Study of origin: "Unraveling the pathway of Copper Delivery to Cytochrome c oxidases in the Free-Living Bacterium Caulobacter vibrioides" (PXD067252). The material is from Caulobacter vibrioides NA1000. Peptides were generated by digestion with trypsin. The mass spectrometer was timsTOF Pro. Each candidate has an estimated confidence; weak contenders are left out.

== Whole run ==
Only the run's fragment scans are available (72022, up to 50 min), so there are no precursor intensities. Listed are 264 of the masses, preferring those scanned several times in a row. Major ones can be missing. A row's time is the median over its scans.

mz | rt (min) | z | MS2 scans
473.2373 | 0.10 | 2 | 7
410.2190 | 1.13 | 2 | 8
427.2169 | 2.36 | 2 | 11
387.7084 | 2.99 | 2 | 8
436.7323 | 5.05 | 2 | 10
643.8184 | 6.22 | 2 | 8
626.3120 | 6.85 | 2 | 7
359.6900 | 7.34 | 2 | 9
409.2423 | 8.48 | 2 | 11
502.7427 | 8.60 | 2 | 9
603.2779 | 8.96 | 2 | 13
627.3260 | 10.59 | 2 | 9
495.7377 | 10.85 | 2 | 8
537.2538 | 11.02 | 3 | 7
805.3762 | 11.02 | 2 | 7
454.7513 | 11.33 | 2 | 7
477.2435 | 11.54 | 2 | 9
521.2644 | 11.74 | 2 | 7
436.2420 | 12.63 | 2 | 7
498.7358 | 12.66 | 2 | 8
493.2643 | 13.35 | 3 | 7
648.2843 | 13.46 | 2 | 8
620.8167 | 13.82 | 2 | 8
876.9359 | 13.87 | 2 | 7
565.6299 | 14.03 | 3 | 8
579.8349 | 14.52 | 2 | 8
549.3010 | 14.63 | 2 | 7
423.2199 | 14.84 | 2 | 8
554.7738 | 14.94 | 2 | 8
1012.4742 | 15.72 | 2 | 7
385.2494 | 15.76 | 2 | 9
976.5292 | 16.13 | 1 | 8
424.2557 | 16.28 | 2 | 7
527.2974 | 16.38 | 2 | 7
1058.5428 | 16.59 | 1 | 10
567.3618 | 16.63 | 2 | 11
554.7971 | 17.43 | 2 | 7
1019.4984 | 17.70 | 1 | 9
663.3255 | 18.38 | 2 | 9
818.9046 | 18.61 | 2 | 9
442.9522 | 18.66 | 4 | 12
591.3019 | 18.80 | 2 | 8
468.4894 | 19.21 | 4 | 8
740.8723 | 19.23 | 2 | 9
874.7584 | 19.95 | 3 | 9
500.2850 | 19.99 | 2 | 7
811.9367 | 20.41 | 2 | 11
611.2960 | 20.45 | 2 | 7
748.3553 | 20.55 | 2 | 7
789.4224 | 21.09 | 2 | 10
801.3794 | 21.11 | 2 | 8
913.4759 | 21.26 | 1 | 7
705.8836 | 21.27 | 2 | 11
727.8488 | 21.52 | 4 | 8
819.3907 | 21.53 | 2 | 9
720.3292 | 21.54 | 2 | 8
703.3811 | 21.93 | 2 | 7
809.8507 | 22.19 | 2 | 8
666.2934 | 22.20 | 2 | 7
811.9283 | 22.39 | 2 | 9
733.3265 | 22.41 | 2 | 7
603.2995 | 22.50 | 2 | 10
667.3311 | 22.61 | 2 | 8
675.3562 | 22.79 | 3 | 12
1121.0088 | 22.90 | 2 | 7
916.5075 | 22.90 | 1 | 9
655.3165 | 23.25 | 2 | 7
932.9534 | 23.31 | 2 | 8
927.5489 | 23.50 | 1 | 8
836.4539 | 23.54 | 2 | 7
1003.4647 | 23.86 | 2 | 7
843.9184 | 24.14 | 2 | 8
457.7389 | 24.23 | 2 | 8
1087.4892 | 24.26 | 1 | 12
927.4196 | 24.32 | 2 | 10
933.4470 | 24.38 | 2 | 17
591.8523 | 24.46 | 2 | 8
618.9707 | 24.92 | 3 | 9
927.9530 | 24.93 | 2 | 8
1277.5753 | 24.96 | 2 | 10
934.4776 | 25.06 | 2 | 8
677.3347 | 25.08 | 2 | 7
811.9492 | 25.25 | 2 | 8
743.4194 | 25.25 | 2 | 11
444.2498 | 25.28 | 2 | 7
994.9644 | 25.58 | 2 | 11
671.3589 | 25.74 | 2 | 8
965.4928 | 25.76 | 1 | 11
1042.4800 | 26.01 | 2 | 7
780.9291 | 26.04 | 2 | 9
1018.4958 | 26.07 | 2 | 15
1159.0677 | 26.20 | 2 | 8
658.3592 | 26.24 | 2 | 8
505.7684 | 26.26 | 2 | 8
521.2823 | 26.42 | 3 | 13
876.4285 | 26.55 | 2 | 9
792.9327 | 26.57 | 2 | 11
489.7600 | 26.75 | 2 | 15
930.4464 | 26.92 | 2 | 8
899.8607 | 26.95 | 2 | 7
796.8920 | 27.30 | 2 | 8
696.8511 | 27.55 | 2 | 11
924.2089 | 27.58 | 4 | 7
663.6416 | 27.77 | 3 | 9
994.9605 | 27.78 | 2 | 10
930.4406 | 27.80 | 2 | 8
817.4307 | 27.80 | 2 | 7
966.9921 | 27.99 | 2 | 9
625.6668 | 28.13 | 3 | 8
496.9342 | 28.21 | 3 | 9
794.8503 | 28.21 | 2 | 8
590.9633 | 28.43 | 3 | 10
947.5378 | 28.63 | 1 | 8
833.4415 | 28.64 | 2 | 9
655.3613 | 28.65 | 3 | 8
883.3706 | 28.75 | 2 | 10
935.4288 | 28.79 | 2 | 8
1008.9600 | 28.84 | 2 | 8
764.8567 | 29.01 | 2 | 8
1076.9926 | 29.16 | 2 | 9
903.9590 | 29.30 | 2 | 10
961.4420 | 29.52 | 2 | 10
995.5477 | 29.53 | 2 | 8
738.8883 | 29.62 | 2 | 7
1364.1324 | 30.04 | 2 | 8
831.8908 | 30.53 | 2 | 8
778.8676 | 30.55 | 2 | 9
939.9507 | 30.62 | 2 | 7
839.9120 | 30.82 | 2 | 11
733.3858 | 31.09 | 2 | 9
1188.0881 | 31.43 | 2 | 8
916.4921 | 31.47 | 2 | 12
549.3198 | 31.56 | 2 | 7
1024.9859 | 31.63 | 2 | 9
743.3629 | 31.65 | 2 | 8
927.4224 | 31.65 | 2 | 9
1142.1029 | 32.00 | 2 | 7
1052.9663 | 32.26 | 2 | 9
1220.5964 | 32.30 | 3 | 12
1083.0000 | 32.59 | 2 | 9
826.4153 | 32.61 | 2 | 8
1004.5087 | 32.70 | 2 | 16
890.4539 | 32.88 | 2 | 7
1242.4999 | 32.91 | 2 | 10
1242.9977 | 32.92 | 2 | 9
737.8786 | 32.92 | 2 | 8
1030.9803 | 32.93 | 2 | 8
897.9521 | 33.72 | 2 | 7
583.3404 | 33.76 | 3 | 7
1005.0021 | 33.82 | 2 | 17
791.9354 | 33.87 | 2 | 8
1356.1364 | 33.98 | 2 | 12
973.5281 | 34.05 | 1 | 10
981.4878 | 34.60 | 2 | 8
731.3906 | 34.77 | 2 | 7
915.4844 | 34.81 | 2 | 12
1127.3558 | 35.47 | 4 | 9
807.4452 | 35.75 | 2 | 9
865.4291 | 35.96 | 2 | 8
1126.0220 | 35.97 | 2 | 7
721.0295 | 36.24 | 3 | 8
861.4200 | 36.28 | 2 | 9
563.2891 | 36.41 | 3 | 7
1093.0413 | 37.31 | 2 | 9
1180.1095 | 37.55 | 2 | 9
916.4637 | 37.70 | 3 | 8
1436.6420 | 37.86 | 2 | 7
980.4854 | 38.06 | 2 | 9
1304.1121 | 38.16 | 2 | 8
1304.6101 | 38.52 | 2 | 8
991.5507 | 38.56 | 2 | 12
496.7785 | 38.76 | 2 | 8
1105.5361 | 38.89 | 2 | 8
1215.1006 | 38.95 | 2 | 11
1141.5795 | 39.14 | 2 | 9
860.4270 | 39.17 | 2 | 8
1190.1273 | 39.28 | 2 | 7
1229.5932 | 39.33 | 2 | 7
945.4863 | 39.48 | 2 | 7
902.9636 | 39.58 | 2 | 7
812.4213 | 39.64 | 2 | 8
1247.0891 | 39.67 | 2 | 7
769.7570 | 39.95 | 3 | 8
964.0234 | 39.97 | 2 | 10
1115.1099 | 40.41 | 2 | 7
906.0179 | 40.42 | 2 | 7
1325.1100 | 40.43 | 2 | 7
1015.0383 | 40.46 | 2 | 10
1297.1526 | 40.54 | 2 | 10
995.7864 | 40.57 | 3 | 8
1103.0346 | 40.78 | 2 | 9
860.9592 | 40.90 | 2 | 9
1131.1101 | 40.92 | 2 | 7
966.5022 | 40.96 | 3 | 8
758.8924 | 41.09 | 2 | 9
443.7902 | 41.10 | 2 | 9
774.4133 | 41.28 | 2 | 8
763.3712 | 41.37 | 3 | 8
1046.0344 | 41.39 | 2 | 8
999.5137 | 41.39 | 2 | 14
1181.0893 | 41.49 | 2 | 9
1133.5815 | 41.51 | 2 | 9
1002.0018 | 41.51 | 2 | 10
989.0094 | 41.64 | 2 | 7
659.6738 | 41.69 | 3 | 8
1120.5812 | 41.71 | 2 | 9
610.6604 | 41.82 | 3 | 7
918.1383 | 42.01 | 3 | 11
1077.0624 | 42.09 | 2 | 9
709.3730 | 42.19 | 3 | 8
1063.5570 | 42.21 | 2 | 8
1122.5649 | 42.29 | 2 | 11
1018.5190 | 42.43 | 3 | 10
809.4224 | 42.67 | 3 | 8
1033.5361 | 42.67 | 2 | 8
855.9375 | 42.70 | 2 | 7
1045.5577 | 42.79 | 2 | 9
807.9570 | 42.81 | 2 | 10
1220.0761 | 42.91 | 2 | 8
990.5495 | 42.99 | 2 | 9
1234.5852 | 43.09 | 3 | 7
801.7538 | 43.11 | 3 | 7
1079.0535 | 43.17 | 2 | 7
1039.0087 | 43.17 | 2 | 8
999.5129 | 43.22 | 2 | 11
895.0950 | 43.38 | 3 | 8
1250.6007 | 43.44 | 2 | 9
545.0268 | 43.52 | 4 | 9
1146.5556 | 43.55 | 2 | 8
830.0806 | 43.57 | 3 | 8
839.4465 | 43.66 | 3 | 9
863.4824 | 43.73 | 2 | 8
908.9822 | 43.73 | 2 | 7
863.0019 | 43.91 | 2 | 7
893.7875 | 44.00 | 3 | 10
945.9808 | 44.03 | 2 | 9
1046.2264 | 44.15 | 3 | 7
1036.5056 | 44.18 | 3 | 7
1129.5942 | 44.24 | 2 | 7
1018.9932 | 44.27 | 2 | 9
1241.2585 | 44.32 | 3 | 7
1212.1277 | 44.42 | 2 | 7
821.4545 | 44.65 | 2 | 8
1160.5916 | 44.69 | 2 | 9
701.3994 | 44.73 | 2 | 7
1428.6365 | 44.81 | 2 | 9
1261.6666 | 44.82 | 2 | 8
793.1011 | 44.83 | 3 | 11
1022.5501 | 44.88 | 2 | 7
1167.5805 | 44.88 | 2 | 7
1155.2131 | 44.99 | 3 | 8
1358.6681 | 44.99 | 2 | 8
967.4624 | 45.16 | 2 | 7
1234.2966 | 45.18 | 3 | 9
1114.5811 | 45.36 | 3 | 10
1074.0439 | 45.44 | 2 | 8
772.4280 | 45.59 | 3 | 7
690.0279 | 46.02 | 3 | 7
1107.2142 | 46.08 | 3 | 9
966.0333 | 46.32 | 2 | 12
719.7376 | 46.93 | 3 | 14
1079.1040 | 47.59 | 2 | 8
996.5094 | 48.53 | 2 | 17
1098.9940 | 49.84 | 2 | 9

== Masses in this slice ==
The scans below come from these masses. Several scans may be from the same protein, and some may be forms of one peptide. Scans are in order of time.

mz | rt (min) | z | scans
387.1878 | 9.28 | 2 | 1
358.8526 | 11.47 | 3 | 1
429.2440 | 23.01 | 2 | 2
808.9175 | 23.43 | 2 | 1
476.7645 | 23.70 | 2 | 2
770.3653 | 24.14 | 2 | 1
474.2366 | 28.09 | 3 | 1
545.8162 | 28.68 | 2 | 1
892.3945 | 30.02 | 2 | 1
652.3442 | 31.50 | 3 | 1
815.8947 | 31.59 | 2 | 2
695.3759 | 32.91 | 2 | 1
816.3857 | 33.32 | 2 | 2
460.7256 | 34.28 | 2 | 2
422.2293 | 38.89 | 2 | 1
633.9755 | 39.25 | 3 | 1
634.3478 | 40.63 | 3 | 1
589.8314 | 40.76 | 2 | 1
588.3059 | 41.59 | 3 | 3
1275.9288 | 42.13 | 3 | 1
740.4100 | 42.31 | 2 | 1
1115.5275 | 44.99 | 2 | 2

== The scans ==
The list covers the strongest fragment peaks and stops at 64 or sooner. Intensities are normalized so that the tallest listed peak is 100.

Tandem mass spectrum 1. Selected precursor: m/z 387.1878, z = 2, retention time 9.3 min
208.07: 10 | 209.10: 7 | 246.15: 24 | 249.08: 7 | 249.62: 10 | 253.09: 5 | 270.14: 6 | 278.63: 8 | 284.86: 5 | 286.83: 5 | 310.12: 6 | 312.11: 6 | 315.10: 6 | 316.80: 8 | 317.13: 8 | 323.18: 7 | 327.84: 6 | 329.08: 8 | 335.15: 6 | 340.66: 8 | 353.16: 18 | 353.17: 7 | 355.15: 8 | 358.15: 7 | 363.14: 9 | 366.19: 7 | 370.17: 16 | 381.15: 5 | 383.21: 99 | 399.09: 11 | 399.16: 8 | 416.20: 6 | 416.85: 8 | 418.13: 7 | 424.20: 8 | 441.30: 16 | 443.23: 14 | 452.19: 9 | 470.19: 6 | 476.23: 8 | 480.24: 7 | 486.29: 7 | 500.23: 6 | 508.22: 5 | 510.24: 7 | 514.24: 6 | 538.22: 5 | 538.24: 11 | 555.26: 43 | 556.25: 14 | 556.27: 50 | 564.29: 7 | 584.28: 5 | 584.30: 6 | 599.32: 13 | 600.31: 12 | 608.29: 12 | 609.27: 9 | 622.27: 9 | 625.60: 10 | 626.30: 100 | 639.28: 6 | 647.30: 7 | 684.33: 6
Top candidate: FAGDHAR
Chance of being right: 99%
Other contenders: -
From: Glyoxalase family protein (CCNA_02101, A0A0H3C868)
Identified fragments:
209.10 int HA
246.15 y(2)
249.62 y(4)^2
253.09 int DH
310.12 int GDH
366.19 y(3)-NH3
381.15 int AGDH
383.21 y(3)
538.24 y(5)-NH3
555.26 y(5)
608.29 y(6)-H2O
609.27 y(6)-NH3
626.30 y(6)

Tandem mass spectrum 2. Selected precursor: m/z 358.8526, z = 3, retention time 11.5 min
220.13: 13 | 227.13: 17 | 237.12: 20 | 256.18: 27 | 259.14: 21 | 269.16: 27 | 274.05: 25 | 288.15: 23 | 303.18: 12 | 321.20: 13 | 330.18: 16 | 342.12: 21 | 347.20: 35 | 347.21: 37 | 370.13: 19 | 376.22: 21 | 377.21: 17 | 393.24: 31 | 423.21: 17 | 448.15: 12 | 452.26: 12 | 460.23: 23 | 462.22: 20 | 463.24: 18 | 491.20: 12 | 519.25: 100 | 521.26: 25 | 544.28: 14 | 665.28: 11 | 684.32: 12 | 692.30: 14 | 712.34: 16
Top candidate: RVHYGDATR
Chance of being right: 99%
Other contenders: -
From: Glutathione-regulated potassium-efflux system protein kefB (kefB, A0A0H3C409)
Identified fragments:
256.18 b(2)
259.14 y(2)-NH3
330.18 y(3)-NH3
347.20 y(3)
393.24 b(3)
462.22 y(4)
519.25 y(5)
665.28 y(6)-NH3

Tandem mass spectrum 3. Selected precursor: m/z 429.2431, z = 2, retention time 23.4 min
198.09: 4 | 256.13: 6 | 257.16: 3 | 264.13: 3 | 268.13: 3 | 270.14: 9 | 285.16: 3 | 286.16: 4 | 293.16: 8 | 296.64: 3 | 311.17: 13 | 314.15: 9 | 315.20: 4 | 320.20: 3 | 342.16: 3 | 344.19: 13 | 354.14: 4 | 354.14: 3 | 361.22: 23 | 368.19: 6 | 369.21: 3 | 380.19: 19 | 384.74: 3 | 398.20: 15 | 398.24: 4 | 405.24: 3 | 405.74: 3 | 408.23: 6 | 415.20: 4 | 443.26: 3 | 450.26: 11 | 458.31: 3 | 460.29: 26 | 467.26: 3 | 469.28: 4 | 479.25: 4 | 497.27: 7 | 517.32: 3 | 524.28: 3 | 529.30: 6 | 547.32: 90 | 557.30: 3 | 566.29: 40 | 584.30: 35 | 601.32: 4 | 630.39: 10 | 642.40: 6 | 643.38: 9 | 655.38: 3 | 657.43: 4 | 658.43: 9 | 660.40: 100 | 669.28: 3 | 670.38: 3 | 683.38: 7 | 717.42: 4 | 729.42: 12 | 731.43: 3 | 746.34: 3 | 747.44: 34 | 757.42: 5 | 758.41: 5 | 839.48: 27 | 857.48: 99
Top candidate: QS(-18.01)LSVSVR
Chance of being right: 85%
Other contenders: anything else (15%)
From: Zn-dependent protease family protein (CCNA_00311, A0A0H3C495)
Identified fragments:
198.09 b(2)
257.16 y(2)-NH3
293.16 b(3)-H2O
311.17 b(3)
344.19 y(3)-NH3
361.22 y(3)
369.21 int S(-18.01)LSV
380.19 b(4)-H2O
398.20 b(4)
443.26 y(4)-NH3
460.29 y(4)
469.28 a(5)
479.25 b(5)-H2O
497.27 b(5)
529.30 y(5)-H2O
547.32 y(5)
566.29 b(6)-H2O
584.30 b(6)
642.40 y(6)-H2O
643.38 y(6)-NH3
655.38 a(7)
660.40 y(6)
683.38 b(7)
729.42 y(7)
857.48 prec

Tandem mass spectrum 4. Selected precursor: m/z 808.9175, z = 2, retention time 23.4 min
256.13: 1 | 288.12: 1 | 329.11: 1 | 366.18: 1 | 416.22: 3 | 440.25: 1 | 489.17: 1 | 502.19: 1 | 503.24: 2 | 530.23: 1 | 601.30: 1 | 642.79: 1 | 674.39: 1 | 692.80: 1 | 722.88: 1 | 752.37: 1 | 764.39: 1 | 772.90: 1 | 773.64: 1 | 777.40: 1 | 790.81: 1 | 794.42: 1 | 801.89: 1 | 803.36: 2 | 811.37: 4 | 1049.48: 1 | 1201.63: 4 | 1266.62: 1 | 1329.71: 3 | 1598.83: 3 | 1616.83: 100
Top candidate: TADKSPVKNDDLWK
Chance of being right: 90%
Other contenders: -
From: Ribonuclease H (rnhA, B8H4W7)
Identified fragments:
288.12 b(3)
416.22 b(4)
503.24 b(5)
601.30 y(10)^2
722.88 y(12)^2
1201.63 y(10)
1266.62 b(12)-H2O
1329.71 y(11)
1616.83 prec

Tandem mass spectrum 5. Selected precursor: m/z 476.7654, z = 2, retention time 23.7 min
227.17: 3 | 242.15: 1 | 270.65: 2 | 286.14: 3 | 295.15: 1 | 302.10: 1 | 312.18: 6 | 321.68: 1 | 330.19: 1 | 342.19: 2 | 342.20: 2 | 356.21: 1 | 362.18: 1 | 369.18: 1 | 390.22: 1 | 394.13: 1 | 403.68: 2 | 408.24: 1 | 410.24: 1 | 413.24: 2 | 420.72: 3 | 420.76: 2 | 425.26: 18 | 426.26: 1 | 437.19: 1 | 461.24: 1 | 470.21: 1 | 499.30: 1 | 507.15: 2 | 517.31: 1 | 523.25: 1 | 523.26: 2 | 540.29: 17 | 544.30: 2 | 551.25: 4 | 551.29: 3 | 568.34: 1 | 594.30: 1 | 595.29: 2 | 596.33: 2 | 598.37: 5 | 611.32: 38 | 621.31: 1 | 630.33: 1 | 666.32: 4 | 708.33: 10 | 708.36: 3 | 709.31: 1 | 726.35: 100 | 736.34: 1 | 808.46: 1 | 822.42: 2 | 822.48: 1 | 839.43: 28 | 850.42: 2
Top candidate: LLDADLHR
Chance of being right: 99%
Other contenders: -
From: Glutathione-regulated potassium-efflux system protein kefB (kefB, A0A0H3C409)
Identified fragments:
227.17 b(2)
270.65 y(4)^2
295.15 y(2)-NH3
302.10 int DAD
312.18 y(2)
342.20 b(3)
408.24 y(3)-NH3
413.24 b(4)
425.26 y(3)
523.26 y(4)-NH3
540.29 y(4)
594.30 y(5)-NH3
611.32 y(5)
726.35 y(6)
822.42 y(7)-NH3
839.43 y(7)

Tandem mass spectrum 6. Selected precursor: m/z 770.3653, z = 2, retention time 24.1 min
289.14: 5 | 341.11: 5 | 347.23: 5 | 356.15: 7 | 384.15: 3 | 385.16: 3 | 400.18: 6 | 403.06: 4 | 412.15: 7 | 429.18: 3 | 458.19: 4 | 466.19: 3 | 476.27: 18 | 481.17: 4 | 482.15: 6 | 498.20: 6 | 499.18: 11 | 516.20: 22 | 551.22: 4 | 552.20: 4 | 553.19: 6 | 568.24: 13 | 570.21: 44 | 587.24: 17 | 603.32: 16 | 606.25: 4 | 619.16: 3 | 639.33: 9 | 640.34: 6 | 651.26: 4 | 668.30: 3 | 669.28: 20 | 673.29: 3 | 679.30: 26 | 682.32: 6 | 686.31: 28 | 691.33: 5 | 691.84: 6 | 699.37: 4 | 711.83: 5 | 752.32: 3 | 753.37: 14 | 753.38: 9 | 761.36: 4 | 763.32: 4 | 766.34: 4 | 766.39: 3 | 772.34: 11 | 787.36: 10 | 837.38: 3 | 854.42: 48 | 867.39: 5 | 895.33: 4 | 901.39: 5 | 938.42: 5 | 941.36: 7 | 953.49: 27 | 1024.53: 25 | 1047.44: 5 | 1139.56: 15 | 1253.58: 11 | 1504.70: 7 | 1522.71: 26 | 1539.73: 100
Top candidate: TGQNDAVTNYEISK
Chance of being right: 99%
Other contenders: -
From: Flagellar M-ring protein (fliF, Q04954)
Identified fragments:
347.23 y(3)
384.15 b(4)-NH3
400.18 int NDAV
476.27 y(4)
498.20 b(5)-H2O
499.18 b(5)-NH3
516.20 b(5)
570.21 b(6)-NH3
587.24 b(6)
639.33 y(5)
668.30 b(7)-H2O
669.28 b(7)-NH3
682.32 y(12)-H2O^2
686.31 b(7)
691.33 y(12)^2
753.38 y(6)
761.36 prec-H2O^2
787.36 b(8)
837.38 y(7)-NH3
854.42 y(7)
901.39 b(9)
953.49 y(8)
1024.53 y(9)
1047.44 b(10)-NH3
1139.56 y(10)
1253.58 y(11)
1539.73 prec

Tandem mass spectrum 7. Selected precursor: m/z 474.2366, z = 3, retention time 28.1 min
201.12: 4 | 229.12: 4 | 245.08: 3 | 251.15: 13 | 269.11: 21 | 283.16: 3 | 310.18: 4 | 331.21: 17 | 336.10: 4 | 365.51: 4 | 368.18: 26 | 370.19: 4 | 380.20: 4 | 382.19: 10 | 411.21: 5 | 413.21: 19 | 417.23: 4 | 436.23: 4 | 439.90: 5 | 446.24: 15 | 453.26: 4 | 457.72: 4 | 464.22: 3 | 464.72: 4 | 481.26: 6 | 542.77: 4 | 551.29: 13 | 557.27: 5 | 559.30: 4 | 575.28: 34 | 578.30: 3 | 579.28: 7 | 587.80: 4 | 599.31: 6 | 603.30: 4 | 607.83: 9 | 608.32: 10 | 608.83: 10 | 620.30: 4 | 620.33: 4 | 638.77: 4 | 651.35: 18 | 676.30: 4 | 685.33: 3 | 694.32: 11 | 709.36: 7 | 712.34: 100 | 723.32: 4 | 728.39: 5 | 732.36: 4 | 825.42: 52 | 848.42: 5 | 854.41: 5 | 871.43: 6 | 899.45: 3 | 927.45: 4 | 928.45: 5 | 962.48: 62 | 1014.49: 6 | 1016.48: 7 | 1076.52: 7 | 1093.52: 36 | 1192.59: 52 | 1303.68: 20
Top candidate: DLVMHLHEDGVR
Chance of being right: 99%
Other contenders: -
From: glutathione-specific gamma-glutamylcyclotransferase (CCNA_02303, A0A0H3CAC2)
Identified fragments:
201.12 a(2)
229.12 b(2)
251.15 int HL
269.11 int MH
310.18 b(3)-H2O
331.21 y(3)
368.18 int VMH
382.19 int MHL
413.21 y(7)^2
446.24 y(4)
481.26 int LVMH
557.27 y(5)-H2O
575.28 y(5)
587.80 y(10)-H2O^2
709.36 b(6)
712.34 y(6)
825.42 y(7)
962.48 y(8)
1093.52 y(9)
1192.59 y(10)

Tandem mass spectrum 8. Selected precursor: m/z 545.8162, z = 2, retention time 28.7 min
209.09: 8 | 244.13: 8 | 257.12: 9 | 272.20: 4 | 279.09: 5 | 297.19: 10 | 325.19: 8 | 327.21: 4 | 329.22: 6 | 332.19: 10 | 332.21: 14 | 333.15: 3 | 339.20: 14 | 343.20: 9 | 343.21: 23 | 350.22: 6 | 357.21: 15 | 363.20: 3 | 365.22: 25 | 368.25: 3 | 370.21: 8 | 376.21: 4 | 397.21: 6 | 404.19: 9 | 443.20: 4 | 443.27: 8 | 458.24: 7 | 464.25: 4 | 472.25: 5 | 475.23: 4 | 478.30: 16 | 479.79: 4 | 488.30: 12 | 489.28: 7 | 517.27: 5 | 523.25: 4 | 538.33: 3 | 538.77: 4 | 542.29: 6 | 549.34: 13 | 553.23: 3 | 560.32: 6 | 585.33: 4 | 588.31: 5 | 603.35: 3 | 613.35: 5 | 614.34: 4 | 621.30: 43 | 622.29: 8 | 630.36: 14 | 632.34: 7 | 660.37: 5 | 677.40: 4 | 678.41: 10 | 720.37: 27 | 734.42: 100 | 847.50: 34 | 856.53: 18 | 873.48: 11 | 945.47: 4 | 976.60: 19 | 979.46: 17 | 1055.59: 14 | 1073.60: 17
Top candidate: DKLGQAIFAK
Chance of being right: 99%
Other contenders: -
From: Zn-dependent protease family protein (CCNA_00311, A0A0H3C495)
Identified fragments:
244.13 b(2)
257.12 int GQA
329.22 a(3)
332.19 int AIF
339.20 y(6)^2
357.21 b(3)
365.22 y(3)
370.21 int LGQA
397.21 b(4)-NH3
464.25 b(9)-NH3^2
478.30 y(4)
479.79 y(9)-NH3^2
488.30 y(9)^2
542.29 b(5)
549.34 y(5)
660.37 y(6)-NH3
677.40 y(6)
734.42 y(7)
847.50 y(8)
873.48 b(8)
Probable second peptide in the scan: LGAMVYDAPR, 2+, precursor 546.78. Ions: y(3) 343.21, y(4) 458.24, y(5) 621.30, y(6) 720.37, y(9) 979.46

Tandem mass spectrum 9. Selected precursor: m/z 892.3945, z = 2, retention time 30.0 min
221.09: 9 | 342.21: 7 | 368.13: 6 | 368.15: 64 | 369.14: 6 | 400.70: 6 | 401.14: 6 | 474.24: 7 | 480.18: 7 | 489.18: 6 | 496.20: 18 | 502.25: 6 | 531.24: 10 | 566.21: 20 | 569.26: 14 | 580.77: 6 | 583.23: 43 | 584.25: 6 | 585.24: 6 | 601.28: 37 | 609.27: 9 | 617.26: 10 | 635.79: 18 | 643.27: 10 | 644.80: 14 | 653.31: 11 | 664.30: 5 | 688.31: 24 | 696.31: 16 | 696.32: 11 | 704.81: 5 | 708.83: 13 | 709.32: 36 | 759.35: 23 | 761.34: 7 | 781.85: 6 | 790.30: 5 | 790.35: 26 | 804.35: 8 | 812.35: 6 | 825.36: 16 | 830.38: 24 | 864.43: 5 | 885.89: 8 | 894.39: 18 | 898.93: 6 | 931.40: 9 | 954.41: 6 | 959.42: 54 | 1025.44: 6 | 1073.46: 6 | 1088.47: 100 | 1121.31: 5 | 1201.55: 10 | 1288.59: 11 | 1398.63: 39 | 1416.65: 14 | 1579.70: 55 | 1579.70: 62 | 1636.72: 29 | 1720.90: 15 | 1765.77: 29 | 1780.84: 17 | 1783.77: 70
Top candidate: KAAAC(+57.02)DAAAEELSQYGE
Chance of being right: 99%
Other contenders: -
From: D-xylose 1-dehydrogenase (CCNA_01642, A0A0H3C8G0)
Identified fragments:
342.21 b(4)
368.15 y(3)
496.20 y(4)
502.25 b(5)
566.21 y(5)-NH3
583.23 y(5)
601.28 b(12)^2
617.26 b(6)
635.79 b(13)-H2O^2
644.80 b(13)^2
688.31 b(7)
696.32 y(6)
708.83 b(14)^2
759.35 b(8)
781.85 b(15)-NH3^2
790.35 b(15)^2
825.36 y(7)
830.38 b(9)
954.41 y(8)
959.42 b(10)
1025.44 y(9)
1088.47 b(11)
1201.55 b(12)
1288.59 b(13)
1398.63 b(14)-H2O
1416.65 b(14)
1579.70 b(15)
1636.72 b(16)
1783.77 prec

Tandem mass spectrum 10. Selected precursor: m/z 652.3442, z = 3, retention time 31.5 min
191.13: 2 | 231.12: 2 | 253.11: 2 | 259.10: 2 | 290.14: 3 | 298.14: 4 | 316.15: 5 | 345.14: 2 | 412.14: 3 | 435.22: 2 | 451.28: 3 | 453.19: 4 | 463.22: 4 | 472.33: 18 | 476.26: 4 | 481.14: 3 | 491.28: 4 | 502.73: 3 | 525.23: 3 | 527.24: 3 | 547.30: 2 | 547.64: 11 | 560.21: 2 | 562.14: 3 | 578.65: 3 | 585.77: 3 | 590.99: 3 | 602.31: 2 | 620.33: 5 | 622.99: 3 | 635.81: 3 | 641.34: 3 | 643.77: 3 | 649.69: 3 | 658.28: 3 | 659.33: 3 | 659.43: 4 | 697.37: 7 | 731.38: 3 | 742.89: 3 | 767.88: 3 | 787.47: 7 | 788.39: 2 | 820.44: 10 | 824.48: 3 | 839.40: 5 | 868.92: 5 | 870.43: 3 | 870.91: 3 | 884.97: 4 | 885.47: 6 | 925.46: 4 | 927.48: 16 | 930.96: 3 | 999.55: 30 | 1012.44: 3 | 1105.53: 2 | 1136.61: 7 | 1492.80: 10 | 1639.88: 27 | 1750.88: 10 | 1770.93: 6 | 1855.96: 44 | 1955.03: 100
Top candidate: VSEFVEKHPDESVAILR
Chance of being right: 99%
Other contenders: -
From: Flagellar M-ring protein (fliF, Q04954)
Identified fragments:
298.14 b(3)-H2O
316.15 b(3)
435.22 a(4)
463.22 b(4)
472.33 y(4)
547.30 y(14)^3
697.37 y(12)^2
787.47 y(7)
820.44 y(14)^2
884.97 y(15)^2
885.47 y(8)-NH3
999.55 y(9)
1136.61 y(10)
1492.80 y(13)
1639.88 y(14)
1855.96 y(16)
1955.03 prec

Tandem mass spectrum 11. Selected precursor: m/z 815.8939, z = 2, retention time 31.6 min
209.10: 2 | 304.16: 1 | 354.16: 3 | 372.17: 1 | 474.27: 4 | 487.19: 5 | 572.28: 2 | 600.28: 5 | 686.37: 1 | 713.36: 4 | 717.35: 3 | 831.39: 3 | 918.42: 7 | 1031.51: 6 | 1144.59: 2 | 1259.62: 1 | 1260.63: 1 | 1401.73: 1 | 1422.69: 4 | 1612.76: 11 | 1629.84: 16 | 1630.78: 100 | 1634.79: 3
Top candidate: HAYDLLSNGADAVER
Chance of being right: 99%
Other contenders: -
From: Glutathione-regulated potassium-efflux system protein kefB (kefB, A0A0H3C409)
Identified fragments:
209.10 b(2)
304.16 y(2)
354.16 b(3)-H2O
372.17 b(3)
474.27 y(4)
487.19 b(4)
572.28 a(5)
600.28 b(5)
713.36 b(6)
717.35 y(7)
831.39 y(8)
918.42 y(9)
1031.51 y(10)
1144.59 y(11)
1259.62 y(12)
1260.63 y(12) iso1
1422.69 y(13)
1630.78 prec

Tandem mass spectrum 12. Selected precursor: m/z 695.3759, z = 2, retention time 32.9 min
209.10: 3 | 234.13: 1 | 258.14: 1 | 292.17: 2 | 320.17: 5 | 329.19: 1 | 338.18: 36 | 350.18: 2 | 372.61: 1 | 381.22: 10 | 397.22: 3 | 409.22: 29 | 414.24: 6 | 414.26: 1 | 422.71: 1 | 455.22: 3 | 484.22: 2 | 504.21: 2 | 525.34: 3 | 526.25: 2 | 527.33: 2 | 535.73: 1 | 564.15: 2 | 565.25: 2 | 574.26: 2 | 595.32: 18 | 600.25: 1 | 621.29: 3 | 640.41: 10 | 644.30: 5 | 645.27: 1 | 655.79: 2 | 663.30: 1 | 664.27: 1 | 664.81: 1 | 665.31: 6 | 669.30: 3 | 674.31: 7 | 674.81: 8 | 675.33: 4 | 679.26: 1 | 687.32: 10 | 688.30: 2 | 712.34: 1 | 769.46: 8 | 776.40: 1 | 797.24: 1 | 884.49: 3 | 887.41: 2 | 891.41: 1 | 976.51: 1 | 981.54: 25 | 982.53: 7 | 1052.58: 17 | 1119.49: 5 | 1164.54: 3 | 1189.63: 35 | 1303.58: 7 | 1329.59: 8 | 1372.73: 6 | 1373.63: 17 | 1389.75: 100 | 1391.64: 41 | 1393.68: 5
Top candidate: SLHAPDELLPAAR
Chance of being right: 99%
Other contenders: -
From: Enoyl-CoA hydratase (CCNA_00996, A0A0H3C8D1)
Identified fragments:
320.17 b(3)-H2O
338.18 b(3)
381.22 a(4)
397.22 y(4)-NH3
409.22 b(4)
414.24 y(4)
455.22 int PDEL
527.33 y(5)
595.32 y(11)^2
621.29 b(6)
640.41 y(6)
769.46 y(7)
884.49 y(8)
976.51 b(9)
981.54 y(9)
1052.58 y(10)
1189.63 y(11)
1389.75 prec

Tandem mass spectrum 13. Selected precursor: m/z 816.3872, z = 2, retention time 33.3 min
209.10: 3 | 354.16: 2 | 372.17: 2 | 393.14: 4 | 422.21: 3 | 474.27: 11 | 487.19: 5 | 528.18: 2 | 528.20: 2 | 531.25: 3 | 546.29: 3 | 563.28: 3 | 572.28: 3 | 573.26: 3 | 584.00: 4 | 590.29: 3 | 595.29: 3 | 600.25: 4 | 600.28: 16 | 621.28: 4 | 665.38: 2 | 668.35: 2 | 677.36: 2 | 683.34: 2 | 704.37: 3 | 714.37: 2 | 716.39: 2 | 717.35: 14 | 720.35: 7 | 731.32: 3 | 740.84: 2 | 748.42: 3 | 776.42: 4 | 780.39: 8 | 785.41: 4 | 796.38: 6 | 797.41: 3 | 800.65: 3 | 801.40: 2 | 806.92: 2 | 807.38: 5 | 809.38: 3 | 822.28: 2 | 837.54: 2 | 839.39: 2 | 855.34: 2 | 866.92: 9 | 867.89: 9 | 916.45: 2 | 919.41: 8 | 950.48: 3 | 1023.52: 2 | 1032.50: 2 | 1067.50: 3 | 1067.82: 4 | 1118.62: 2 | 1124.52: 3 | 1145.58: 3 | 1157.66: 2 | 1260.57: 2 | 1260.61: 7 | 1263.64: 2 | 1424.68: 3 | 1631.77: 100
Against scan 11, the neutral mass is about 0.99 Da heavier. The peaks in common include that scan's b(2), b(3), b(4), b(5), y(4) and y(7). Moved by the same mass: scan 11's y(9) to 919.41, y(10) to 1032.50, y(11) to 1145.58, y(12) to 1260.61.
Top candidate: HAYDLLSN(+0.98)GADAVER
Chance of being right: 98%
Other contenders: -
From: Glutathione-regulated potassium-efflux system protein kefB (kefB, A0A0H3C409)
Identified fragments:
209.10 b(2)
372.17 b(3)
474.27 y(4)
487.19 b(4)
572.28 a(5)
600.28 b(5)
717.35 y(7)
807.38 prec-H2O^2
919.41 y(9)
1032.50 y(10)
1145.58 y(11)
1260.61 y(12)
1631.77 prec

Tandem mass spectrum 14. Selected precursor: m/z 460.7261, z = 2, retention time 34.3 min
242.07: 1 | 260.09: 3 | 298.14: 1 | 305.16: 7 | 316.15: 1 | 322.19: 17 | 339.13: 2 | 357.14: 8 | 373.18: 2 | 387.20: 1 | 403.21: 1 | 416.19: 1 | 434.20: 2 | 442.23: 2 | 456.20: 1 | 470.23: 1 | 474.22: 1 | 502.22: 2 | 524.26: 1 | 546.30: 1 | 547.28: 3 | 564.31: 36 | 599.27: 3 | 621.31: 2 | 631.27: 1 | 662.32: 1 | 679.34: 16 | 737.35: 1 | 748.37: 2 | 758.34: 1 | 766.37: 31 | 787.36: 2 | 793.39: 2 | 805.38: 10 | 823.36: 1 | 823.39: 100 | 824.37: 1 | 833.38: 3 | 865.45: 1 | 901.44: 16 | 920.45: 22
Top candidate: PGSDLEFR
Chance of being right: 99%
Other contenders: -
From: Zn-dependent protease family protein (CCNA_00311, A0A0H3C495)
Identified fragments:
260.09 int GSD
305.16 y(2)-NH3
316.15 int SDL
322.19 y(2)
339.13 b(4)-H2O
357.14 b(4)
434.20 y(3)-NH3
442.23 a(5)
470.23 b(5)
546.30 y(4)-H2O
547.28 y(4)-NH3
564.31 y(4)
599.27 b(6)
679.34 y(5)
748.37 y(6)-H2O
766.37 y(6)
805.38 y(7)-H2O
823.39 y(7)
920.45 prec

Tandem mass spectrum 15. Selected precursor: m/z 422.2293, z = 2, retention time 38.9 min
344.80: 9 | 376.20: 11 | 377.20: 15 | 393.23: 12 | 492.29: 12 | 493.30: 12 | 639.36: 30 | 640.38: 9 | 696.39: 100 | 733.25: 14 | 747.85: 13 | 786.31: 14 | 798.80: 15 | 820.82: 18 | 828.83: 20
Top candidate: FGFVFAR
Chance of being right: 99%
Other contenders: -
From: Enoyl-CoA hydratase (CCNA_00996, A0A0H3C8D1)
Identified fragments:
376.20 y(3)-NH3
393.23 y(3)
492.29 y(4)
639.36 y(5)
696.39 y(6)

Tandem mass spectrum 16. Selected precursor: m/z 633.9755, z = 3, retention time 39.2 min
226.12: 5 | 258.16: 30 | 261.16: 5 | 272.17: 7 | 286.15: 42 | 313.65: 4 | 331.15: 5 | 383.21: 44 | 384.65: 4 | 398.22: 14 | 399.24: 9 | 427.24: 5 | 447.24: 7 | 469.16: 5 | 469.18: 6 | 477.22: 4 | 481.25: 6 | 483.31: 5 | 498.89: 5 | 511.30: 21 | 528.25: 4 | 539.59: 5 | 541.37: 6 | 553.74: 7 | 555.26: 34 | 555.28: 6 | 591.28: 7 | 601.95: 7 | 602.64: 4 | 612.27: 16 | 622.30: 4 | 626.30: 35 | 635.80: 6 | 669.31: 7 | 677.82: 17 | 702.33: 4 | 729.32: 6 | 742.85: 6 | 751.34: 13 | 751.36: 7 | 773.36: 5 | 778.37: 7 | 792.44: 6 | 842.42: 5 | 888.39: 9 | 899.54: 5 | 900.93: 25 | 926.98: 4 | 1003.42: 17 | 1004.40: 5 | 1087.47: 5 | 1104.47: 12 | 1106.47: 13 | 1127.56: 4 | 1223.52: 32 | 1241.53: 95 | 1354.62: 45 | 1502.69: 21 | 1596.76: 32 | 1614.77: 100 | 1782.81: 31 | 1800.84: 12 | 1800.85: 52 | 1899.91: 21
Relative to scan 1, the neutral mass is about 1126.54 Da heavier. The peaks in common include scan 1's y(3), y(5) and y(6).
Top candidate: VWLFLHTDDFAGDHAR
Chance of being right: 99%
Other contenders: -
From: Glyoxalase family protein (CCNA_02101, A0A0H3C868)
Identified fragments:
258.16 a(2)
286.15 b(2)
313.65 y(6)^2
383.21 y(3)
398.22 int FLH
399.24 b(3)
447.24 int WLF
511.30 int LFLH
555.26 y(5)
555.28 b(9)-H2O^2
612.27 y(11)-H2O^2
626.30 y(6)
669.31 y(12)-NH3^2
677.82 y(12)^2
751.34 y(13)^2
773.36 y(7)
888.39 y(8)
900.93 y(15)^2
1003.42 y(9)
1104.47 y(10)
1127.56 b(9)
1223.52 y(11)-H2O
1241.53 y(11)
1354.62 y(12)
1596.76 y(14)-H2O
1614.77 y(14)
1782.81 y(15)-H2O
1800.84 y(15)
1899.91 prec

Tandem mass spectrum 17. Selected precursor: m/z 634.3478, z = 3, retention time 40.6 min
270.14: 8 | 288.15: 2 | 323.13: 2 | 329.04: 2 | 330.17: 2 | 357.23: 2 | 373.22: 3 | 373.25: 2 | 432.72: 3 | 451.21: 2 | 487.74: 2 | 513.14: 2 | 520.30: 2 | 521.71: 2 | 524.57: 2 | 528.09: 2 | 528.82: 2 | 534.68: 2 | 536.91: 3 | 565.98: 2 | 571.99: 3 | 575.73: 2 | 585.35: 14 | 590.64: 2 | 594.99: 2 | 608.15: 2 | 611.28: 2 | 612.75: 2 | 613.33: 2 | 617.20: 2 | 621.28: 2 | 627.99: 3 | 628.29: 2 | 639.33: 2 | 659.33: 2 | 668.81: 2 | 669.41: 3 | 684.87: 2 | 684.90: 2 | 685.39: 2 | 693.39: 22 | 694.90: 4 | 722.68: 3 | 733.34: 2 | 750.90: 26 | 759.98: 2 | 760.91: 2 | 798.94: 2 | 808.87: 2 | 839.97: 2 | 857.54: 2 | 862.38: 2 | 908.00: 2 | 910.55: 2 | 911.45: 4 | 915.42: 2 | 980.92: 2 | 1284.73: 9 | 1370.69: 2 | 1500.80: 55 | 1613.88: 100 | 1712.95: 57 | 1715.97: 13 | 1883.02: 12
Top candidate: STVLDTDIEQIELLRR
Chance of being right: 90%
Other contenders: -
From: Glutathione-regulated potassium-efflux system protein kefB (kefB, A0A0H3C409)
Identified fragments:
270.14 b(3)-H2O
330.17 int LDT
520.30 y(8)-NH3^2
528.82 y(8)^2
585.35 y(9)^2
669.41 y(5)-NH3
693.39 y(11)^2
750.90 y(12)^2
798.94 y(13)-NH3^2
910.55 y(7)-NH3
1284.73 y(10)
1500.80 y(12)
1613.88 y(13)
1712.95 y(14)

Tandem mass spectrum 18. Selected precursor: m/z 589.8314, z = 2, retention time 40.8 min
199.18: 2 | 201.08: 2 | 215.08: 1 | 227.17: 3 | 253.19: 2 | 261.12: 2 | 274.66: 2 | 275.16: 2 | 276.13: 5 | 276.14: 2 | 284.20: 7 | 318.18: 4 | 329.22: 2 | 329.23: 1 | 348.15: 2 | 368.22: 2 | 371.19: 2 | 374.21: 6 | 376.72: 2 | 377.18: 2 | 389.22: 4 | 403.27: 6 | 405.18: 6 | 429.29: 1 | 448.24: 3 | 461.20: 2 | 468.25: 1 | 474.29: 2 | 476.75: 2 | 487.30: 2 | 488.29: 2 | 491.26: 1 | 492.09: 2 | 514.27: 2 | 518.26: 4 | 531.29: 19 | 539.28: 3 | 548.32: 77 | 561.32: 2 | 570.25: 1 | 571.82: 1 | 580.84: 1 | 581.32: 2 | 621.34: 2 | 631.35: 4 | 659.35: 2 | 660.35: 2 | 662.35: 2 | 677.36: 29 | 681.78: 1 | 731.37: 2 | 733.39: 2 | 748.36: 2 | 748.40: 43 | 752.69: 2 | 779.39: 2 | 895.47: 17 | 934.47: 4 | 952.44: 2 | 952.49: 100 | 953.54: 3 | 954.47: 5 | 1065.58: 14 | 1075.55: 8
Top candidate: LLGFAEPYLR
Chance of being right: 99%
Other contenders: -
From: Ribosomal RNA small subunit methyltransferase G (rsmG, B8GW32)
Identified fragments:
199.18 a(2)
227.17 b(2)
261.12 int PY
276.14 int GFA
284.20 b(3)
318.18 int LGF
348.15 int FAE
374.21 int PYL
405.18 int GFAE
448.24 y(7)^2
461.20 int AEPY
476.75 y(8)^2
531.29 y(4)-NH3
548.32 y(4)
631.35 b(6)
659.35 y(5)-H2O
677.36 y(5)
731.37 y(6)-NH3
748.40 y(6)
895.47 y(7)
934.47 y(8)-H2O
952.49 y(8)
1065.58 y(9)

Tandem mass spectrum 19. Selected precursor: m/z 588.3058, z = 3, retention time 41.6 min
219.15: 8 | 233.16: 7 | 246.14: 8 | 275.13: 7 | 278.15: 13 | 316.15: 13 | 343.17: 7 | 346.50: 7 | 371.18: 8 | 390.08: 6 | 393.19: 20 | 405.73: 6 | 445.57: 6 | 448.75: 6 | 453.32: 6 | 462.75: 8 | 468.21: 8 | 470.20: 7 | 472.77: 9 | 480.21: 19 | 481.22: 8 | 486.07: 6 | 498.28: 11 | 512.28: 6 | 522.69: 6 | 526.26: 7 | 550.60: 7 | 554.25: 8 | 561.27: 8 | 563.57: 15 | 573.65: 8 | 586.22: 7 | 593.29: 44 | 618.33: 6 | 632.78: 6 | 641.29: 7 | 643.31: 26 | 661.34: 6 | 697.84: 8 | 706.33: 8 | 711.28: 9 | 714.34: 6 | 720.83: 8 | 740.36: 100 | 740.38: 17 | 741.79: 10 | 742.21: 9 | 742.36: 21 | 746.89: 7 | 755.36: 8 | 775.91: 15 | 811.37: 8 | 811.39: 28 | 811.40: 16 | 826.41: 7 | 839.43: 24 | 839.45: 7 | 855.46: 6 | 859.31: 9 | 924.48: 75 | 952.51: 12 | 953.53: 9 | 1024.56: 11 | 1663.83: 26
Top candidate: VDGGDKAPALVFLSDMK
Chance of being right: 99%
Other contenders: -
From: glutathione-specific gamma-glutamylcyclotransferase (CCNA_02303, A0A0H3CAC2)
Identified fragments:
278.15 y(2)
316.15 int LSD
393.19 y(3)
462.75 b(10)^2
480.21 y(4)
512.28 b(11)^2
554.25 b(6)-H2O
593.29 y(5)
643.31 b(7)
740.36 b(8)
811.39 b(9)
839.43 y(7)
924.48 b(10)
952.51 y(8)
1663.83 y(16)

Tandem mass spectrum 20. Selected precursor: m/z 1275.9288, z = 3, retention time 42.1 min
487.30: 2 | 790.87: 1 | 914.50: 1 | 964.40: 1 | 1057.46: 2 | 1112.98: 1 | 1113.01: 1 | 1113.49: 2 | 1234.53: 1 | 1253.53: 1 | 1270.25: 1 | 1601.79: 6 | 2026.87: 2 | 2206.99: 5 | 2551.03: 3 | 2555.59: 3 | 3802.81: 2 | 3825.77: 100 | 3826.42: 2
Top candidate: KAAAC(+57.02)DAAAEELSQYGEC(+57.02)VSLPGDVSTMEGIQGLAAR
Chance of being right: 60%
Other contenders: anything else (40%)
From: D-xylose 1-dehydrogenase (CCNA_01642, A0A0H3C8G0), if the peptide is right
Identified fragments:
487.30 y(5)
914.50 y(9)
1113.01 b(21)^2
1270.25 prec-NH3^3
1601.79 y(16)
2206.99 b(21)-H2O
3825.77 prec

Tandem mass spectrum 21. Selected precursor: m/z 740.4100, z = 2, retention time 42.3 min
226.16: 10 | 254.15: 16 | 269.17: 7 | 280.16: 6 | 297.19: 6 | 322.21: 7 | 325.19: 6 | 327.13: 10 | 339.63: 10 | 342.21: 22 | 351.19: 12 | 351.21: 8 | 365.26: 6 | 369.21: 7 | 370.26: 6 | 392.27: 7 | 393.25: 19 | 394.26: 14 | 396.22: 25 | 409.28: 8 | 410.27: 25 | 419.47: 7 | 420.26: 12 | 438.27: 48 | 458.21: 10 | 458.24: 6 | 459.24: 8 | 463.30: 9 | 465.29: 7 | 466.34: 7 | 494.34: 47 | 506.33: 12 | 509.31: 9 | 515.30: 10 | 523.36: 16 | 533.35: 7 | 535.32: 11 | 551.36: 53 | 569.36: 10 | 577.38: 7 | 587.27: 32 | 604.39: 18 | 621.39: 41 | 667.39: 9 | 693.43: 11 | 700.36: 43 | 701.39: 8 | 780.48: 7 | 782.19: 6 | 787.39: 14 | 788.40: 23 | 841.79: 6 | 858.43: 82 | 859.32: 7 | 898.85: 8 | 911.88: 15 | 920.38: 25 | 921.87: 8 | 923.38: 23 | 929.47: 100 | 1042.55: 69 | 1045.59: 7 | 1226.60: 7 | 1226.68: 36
Top candidate: GPVALLAASIEDAPR
Chance of being right: 99%
Other contenders: -
From: beta-N-acetylhexosaminidase (CCNA_00456, A0A0H3C3S4)
Identified fragments:
226.16 a(3)
254.15 b(3)
297.19 a(4)
325.19 b(4)
410.27 a(5)
420.26 b(5)-H2O
438.27 b(5)
458.24 y(4)
494.34 int PVALL
523.36 a(6)
533.35 b(6)-H2O
551.36 b(6)
587.27 y(5)
604.39 b(7)-H2O
693.43 b(8)
700.36 y(6)
787.39 y(7)
858.43 y(8)
929.47 y(9)
1042.55 y(10)
1226.68 y(12)

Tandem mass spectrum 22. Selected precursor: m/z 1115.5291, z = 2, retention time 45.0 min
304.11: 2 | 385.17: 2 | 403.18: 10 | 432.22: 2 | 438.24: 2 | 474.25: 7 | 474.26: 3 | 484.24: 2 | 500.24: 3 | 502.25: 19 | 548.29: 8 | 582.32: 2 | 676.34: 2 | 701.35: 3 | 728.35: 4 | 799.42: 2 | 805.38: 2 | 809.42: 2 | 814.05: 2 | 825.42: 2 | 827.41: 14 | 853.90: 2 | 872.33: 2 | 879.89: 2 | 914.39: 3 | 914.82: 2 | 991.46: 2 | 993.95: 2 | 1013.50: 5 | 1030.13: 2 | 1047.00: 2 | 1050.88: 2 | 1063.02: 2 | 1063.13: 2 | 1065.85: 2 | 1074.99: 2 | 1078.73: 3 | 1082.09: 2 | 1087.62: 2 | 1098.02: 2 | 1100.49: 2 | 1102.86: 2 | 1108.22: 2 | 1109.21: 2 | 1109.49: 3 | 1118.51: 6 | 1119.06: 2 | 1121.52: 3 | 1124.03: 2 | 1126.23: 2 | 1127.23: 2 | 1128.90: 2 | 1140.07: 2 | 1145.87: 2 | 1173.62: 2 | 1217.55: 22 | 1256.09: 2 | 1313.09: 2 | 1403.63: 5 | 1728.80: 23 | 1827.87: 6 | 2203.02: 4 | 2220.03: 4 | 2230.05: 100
Top candidate: VSTDVPDIWPEWEQPEFR
Chance of being right: 90%
Other contenders: -
From: Enoyl-CoA hydratase (CCNA_00996, A0A0H3C8D1)
Identified fragments:
304.11 int STD
385.17 b(4)-H2O
403.18 b(4)
474.25 a(5)
484.24 b(5)-H2O
502.25 b(5)
548.29 y(4)
676.34 y(5)
799.42 a(8)
805.38 y(6)
809.42 b(8)-H2O
827.41 b(8)
991.46 y(7)
1013.50 b(9)
1217.55 y(9)
1403.63 y(10)
1728.80 y(13)
1827.87 y(14)
2230.05 prec

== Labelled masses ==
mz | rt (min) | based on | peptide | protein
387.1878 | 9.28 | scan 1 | FAGDHAR | Glyoxalase family protein (A0A0H3C868)
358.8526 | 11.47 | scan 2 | RVHYGDATR | kefB
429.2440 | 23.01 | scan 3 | QS(-18.01)LSVSVR | Zn-dependent protease family protein (A0A0H3C495)
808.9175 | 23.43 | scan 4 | TADKSPVKNDDLWK | rnhA
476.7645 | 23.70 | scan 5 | LLDADLHR | kefB
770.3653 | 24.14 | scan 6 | TGQNDAVTNYEISK | fliF
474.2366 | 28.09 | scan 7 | DLVMHLHEDGVR | glutathione-specific gamma-glutamylcyclotransferase (A0A0H3CAC2)
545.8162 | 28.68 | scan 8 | DKLGQAIFAK | Zn-dependent protease family protein (A0A0H3C495)
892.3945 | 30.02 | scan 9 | KAAAC(+57.02)DAAAEELSQYGE | D-xylose 1-dehydrogenase (A0A0H3C8G0)
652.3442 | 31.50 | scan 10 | VSEFVEKHPDESVAILR | fliF
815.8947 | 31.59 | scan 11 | HAYDLLSNGADAVER | kefB
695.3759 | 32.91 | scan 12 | SLHAPDELLPAAR | Enoyl-CoA hydratase (A0A0H3C8D1)
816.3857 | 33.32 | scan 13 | HAYDLLSN(+0.98)GADAVER | kefB
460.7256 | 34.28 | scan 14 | PGSDLEFR | Zn-dependent protease family protein (A0A0H3C495)
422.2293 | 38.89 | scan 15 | FGFVFAR | Enoyl-CoA hydratase (A0A0H3C8D1)
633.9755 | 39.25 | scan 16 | VWLFLHTDDFAGDHAR | Glyoxalase family protein (A0A0H3C868)
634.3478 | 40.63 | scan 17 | STVLDTDIEQIELLRR | kefB
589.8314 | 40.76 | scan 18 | LLGFAEPYLR | rsmG
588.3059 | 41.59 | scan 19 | VDGGDKAPALVFLSDMK | glutathione-specific gamma-glutamylcyclotransferase (A0A0H3CAC2)
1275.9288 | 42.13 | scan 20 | KAAAC(+57.02)DAAAEELSQYGEC(+57.02)VSLPGDVSTMEGIQGLAAR (uncertain) | D-xylose 1-dehydrogenase (A0A0H3C8G0), if the peptide is right
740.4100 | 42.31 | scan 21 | GPVALLAASIEDAPR | beta-N-acetylhexosaminidase (A0A0H3C3S4)
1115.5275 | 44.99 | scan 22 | VSTDVPDIWPEWEQPEFR | Enoyl-CoA hydratase (A0A0H3C8D1)

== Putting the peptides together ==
- Scans 1 and 16: 2 peptides of Glyoxalase family protein (CCNA_02101, A0A0H3C868). These scans cover residues 75-90 of its 128 residues.
- Scans 2, 5, 11, 13 and 17: 4 peptides of Glutathione-regulated potassium-efflux system protein kefB (kefB, A0A0H3C409). These scans cover residues 440-455, 459-467, 517-531 and 597-604 of its 633 residues.
- Scans 3, 8 and 14: 3 peptides of Zn-dependent protease family protein (CCNA_00311, A0A0H3C495). These scans cover residues 29-36, 263-272 and 418-425 of its 443 residues.
- Scans 6 and 10: 2 peptides of Flagellar M-ring protein (fliF, Q04954). These scans cover residues 304-317 and 513-529 of its 536 residues.
- Scans 7 and 19: 2 peptides of glutathione-specific gamma-glutamylcyclotransferase (CCNA_02303, A0A0H3CAC2). These scans cover residues 104-120 and 153-164 of its 181 residues.
- Scans 12, 15 and 22: 3 peptides of Enoyl-CoA hydratase (CCNA_00996, A0A0H3C8D1). These scans cover residues 144-150, 195-207 and 277-294 of its 294 residues.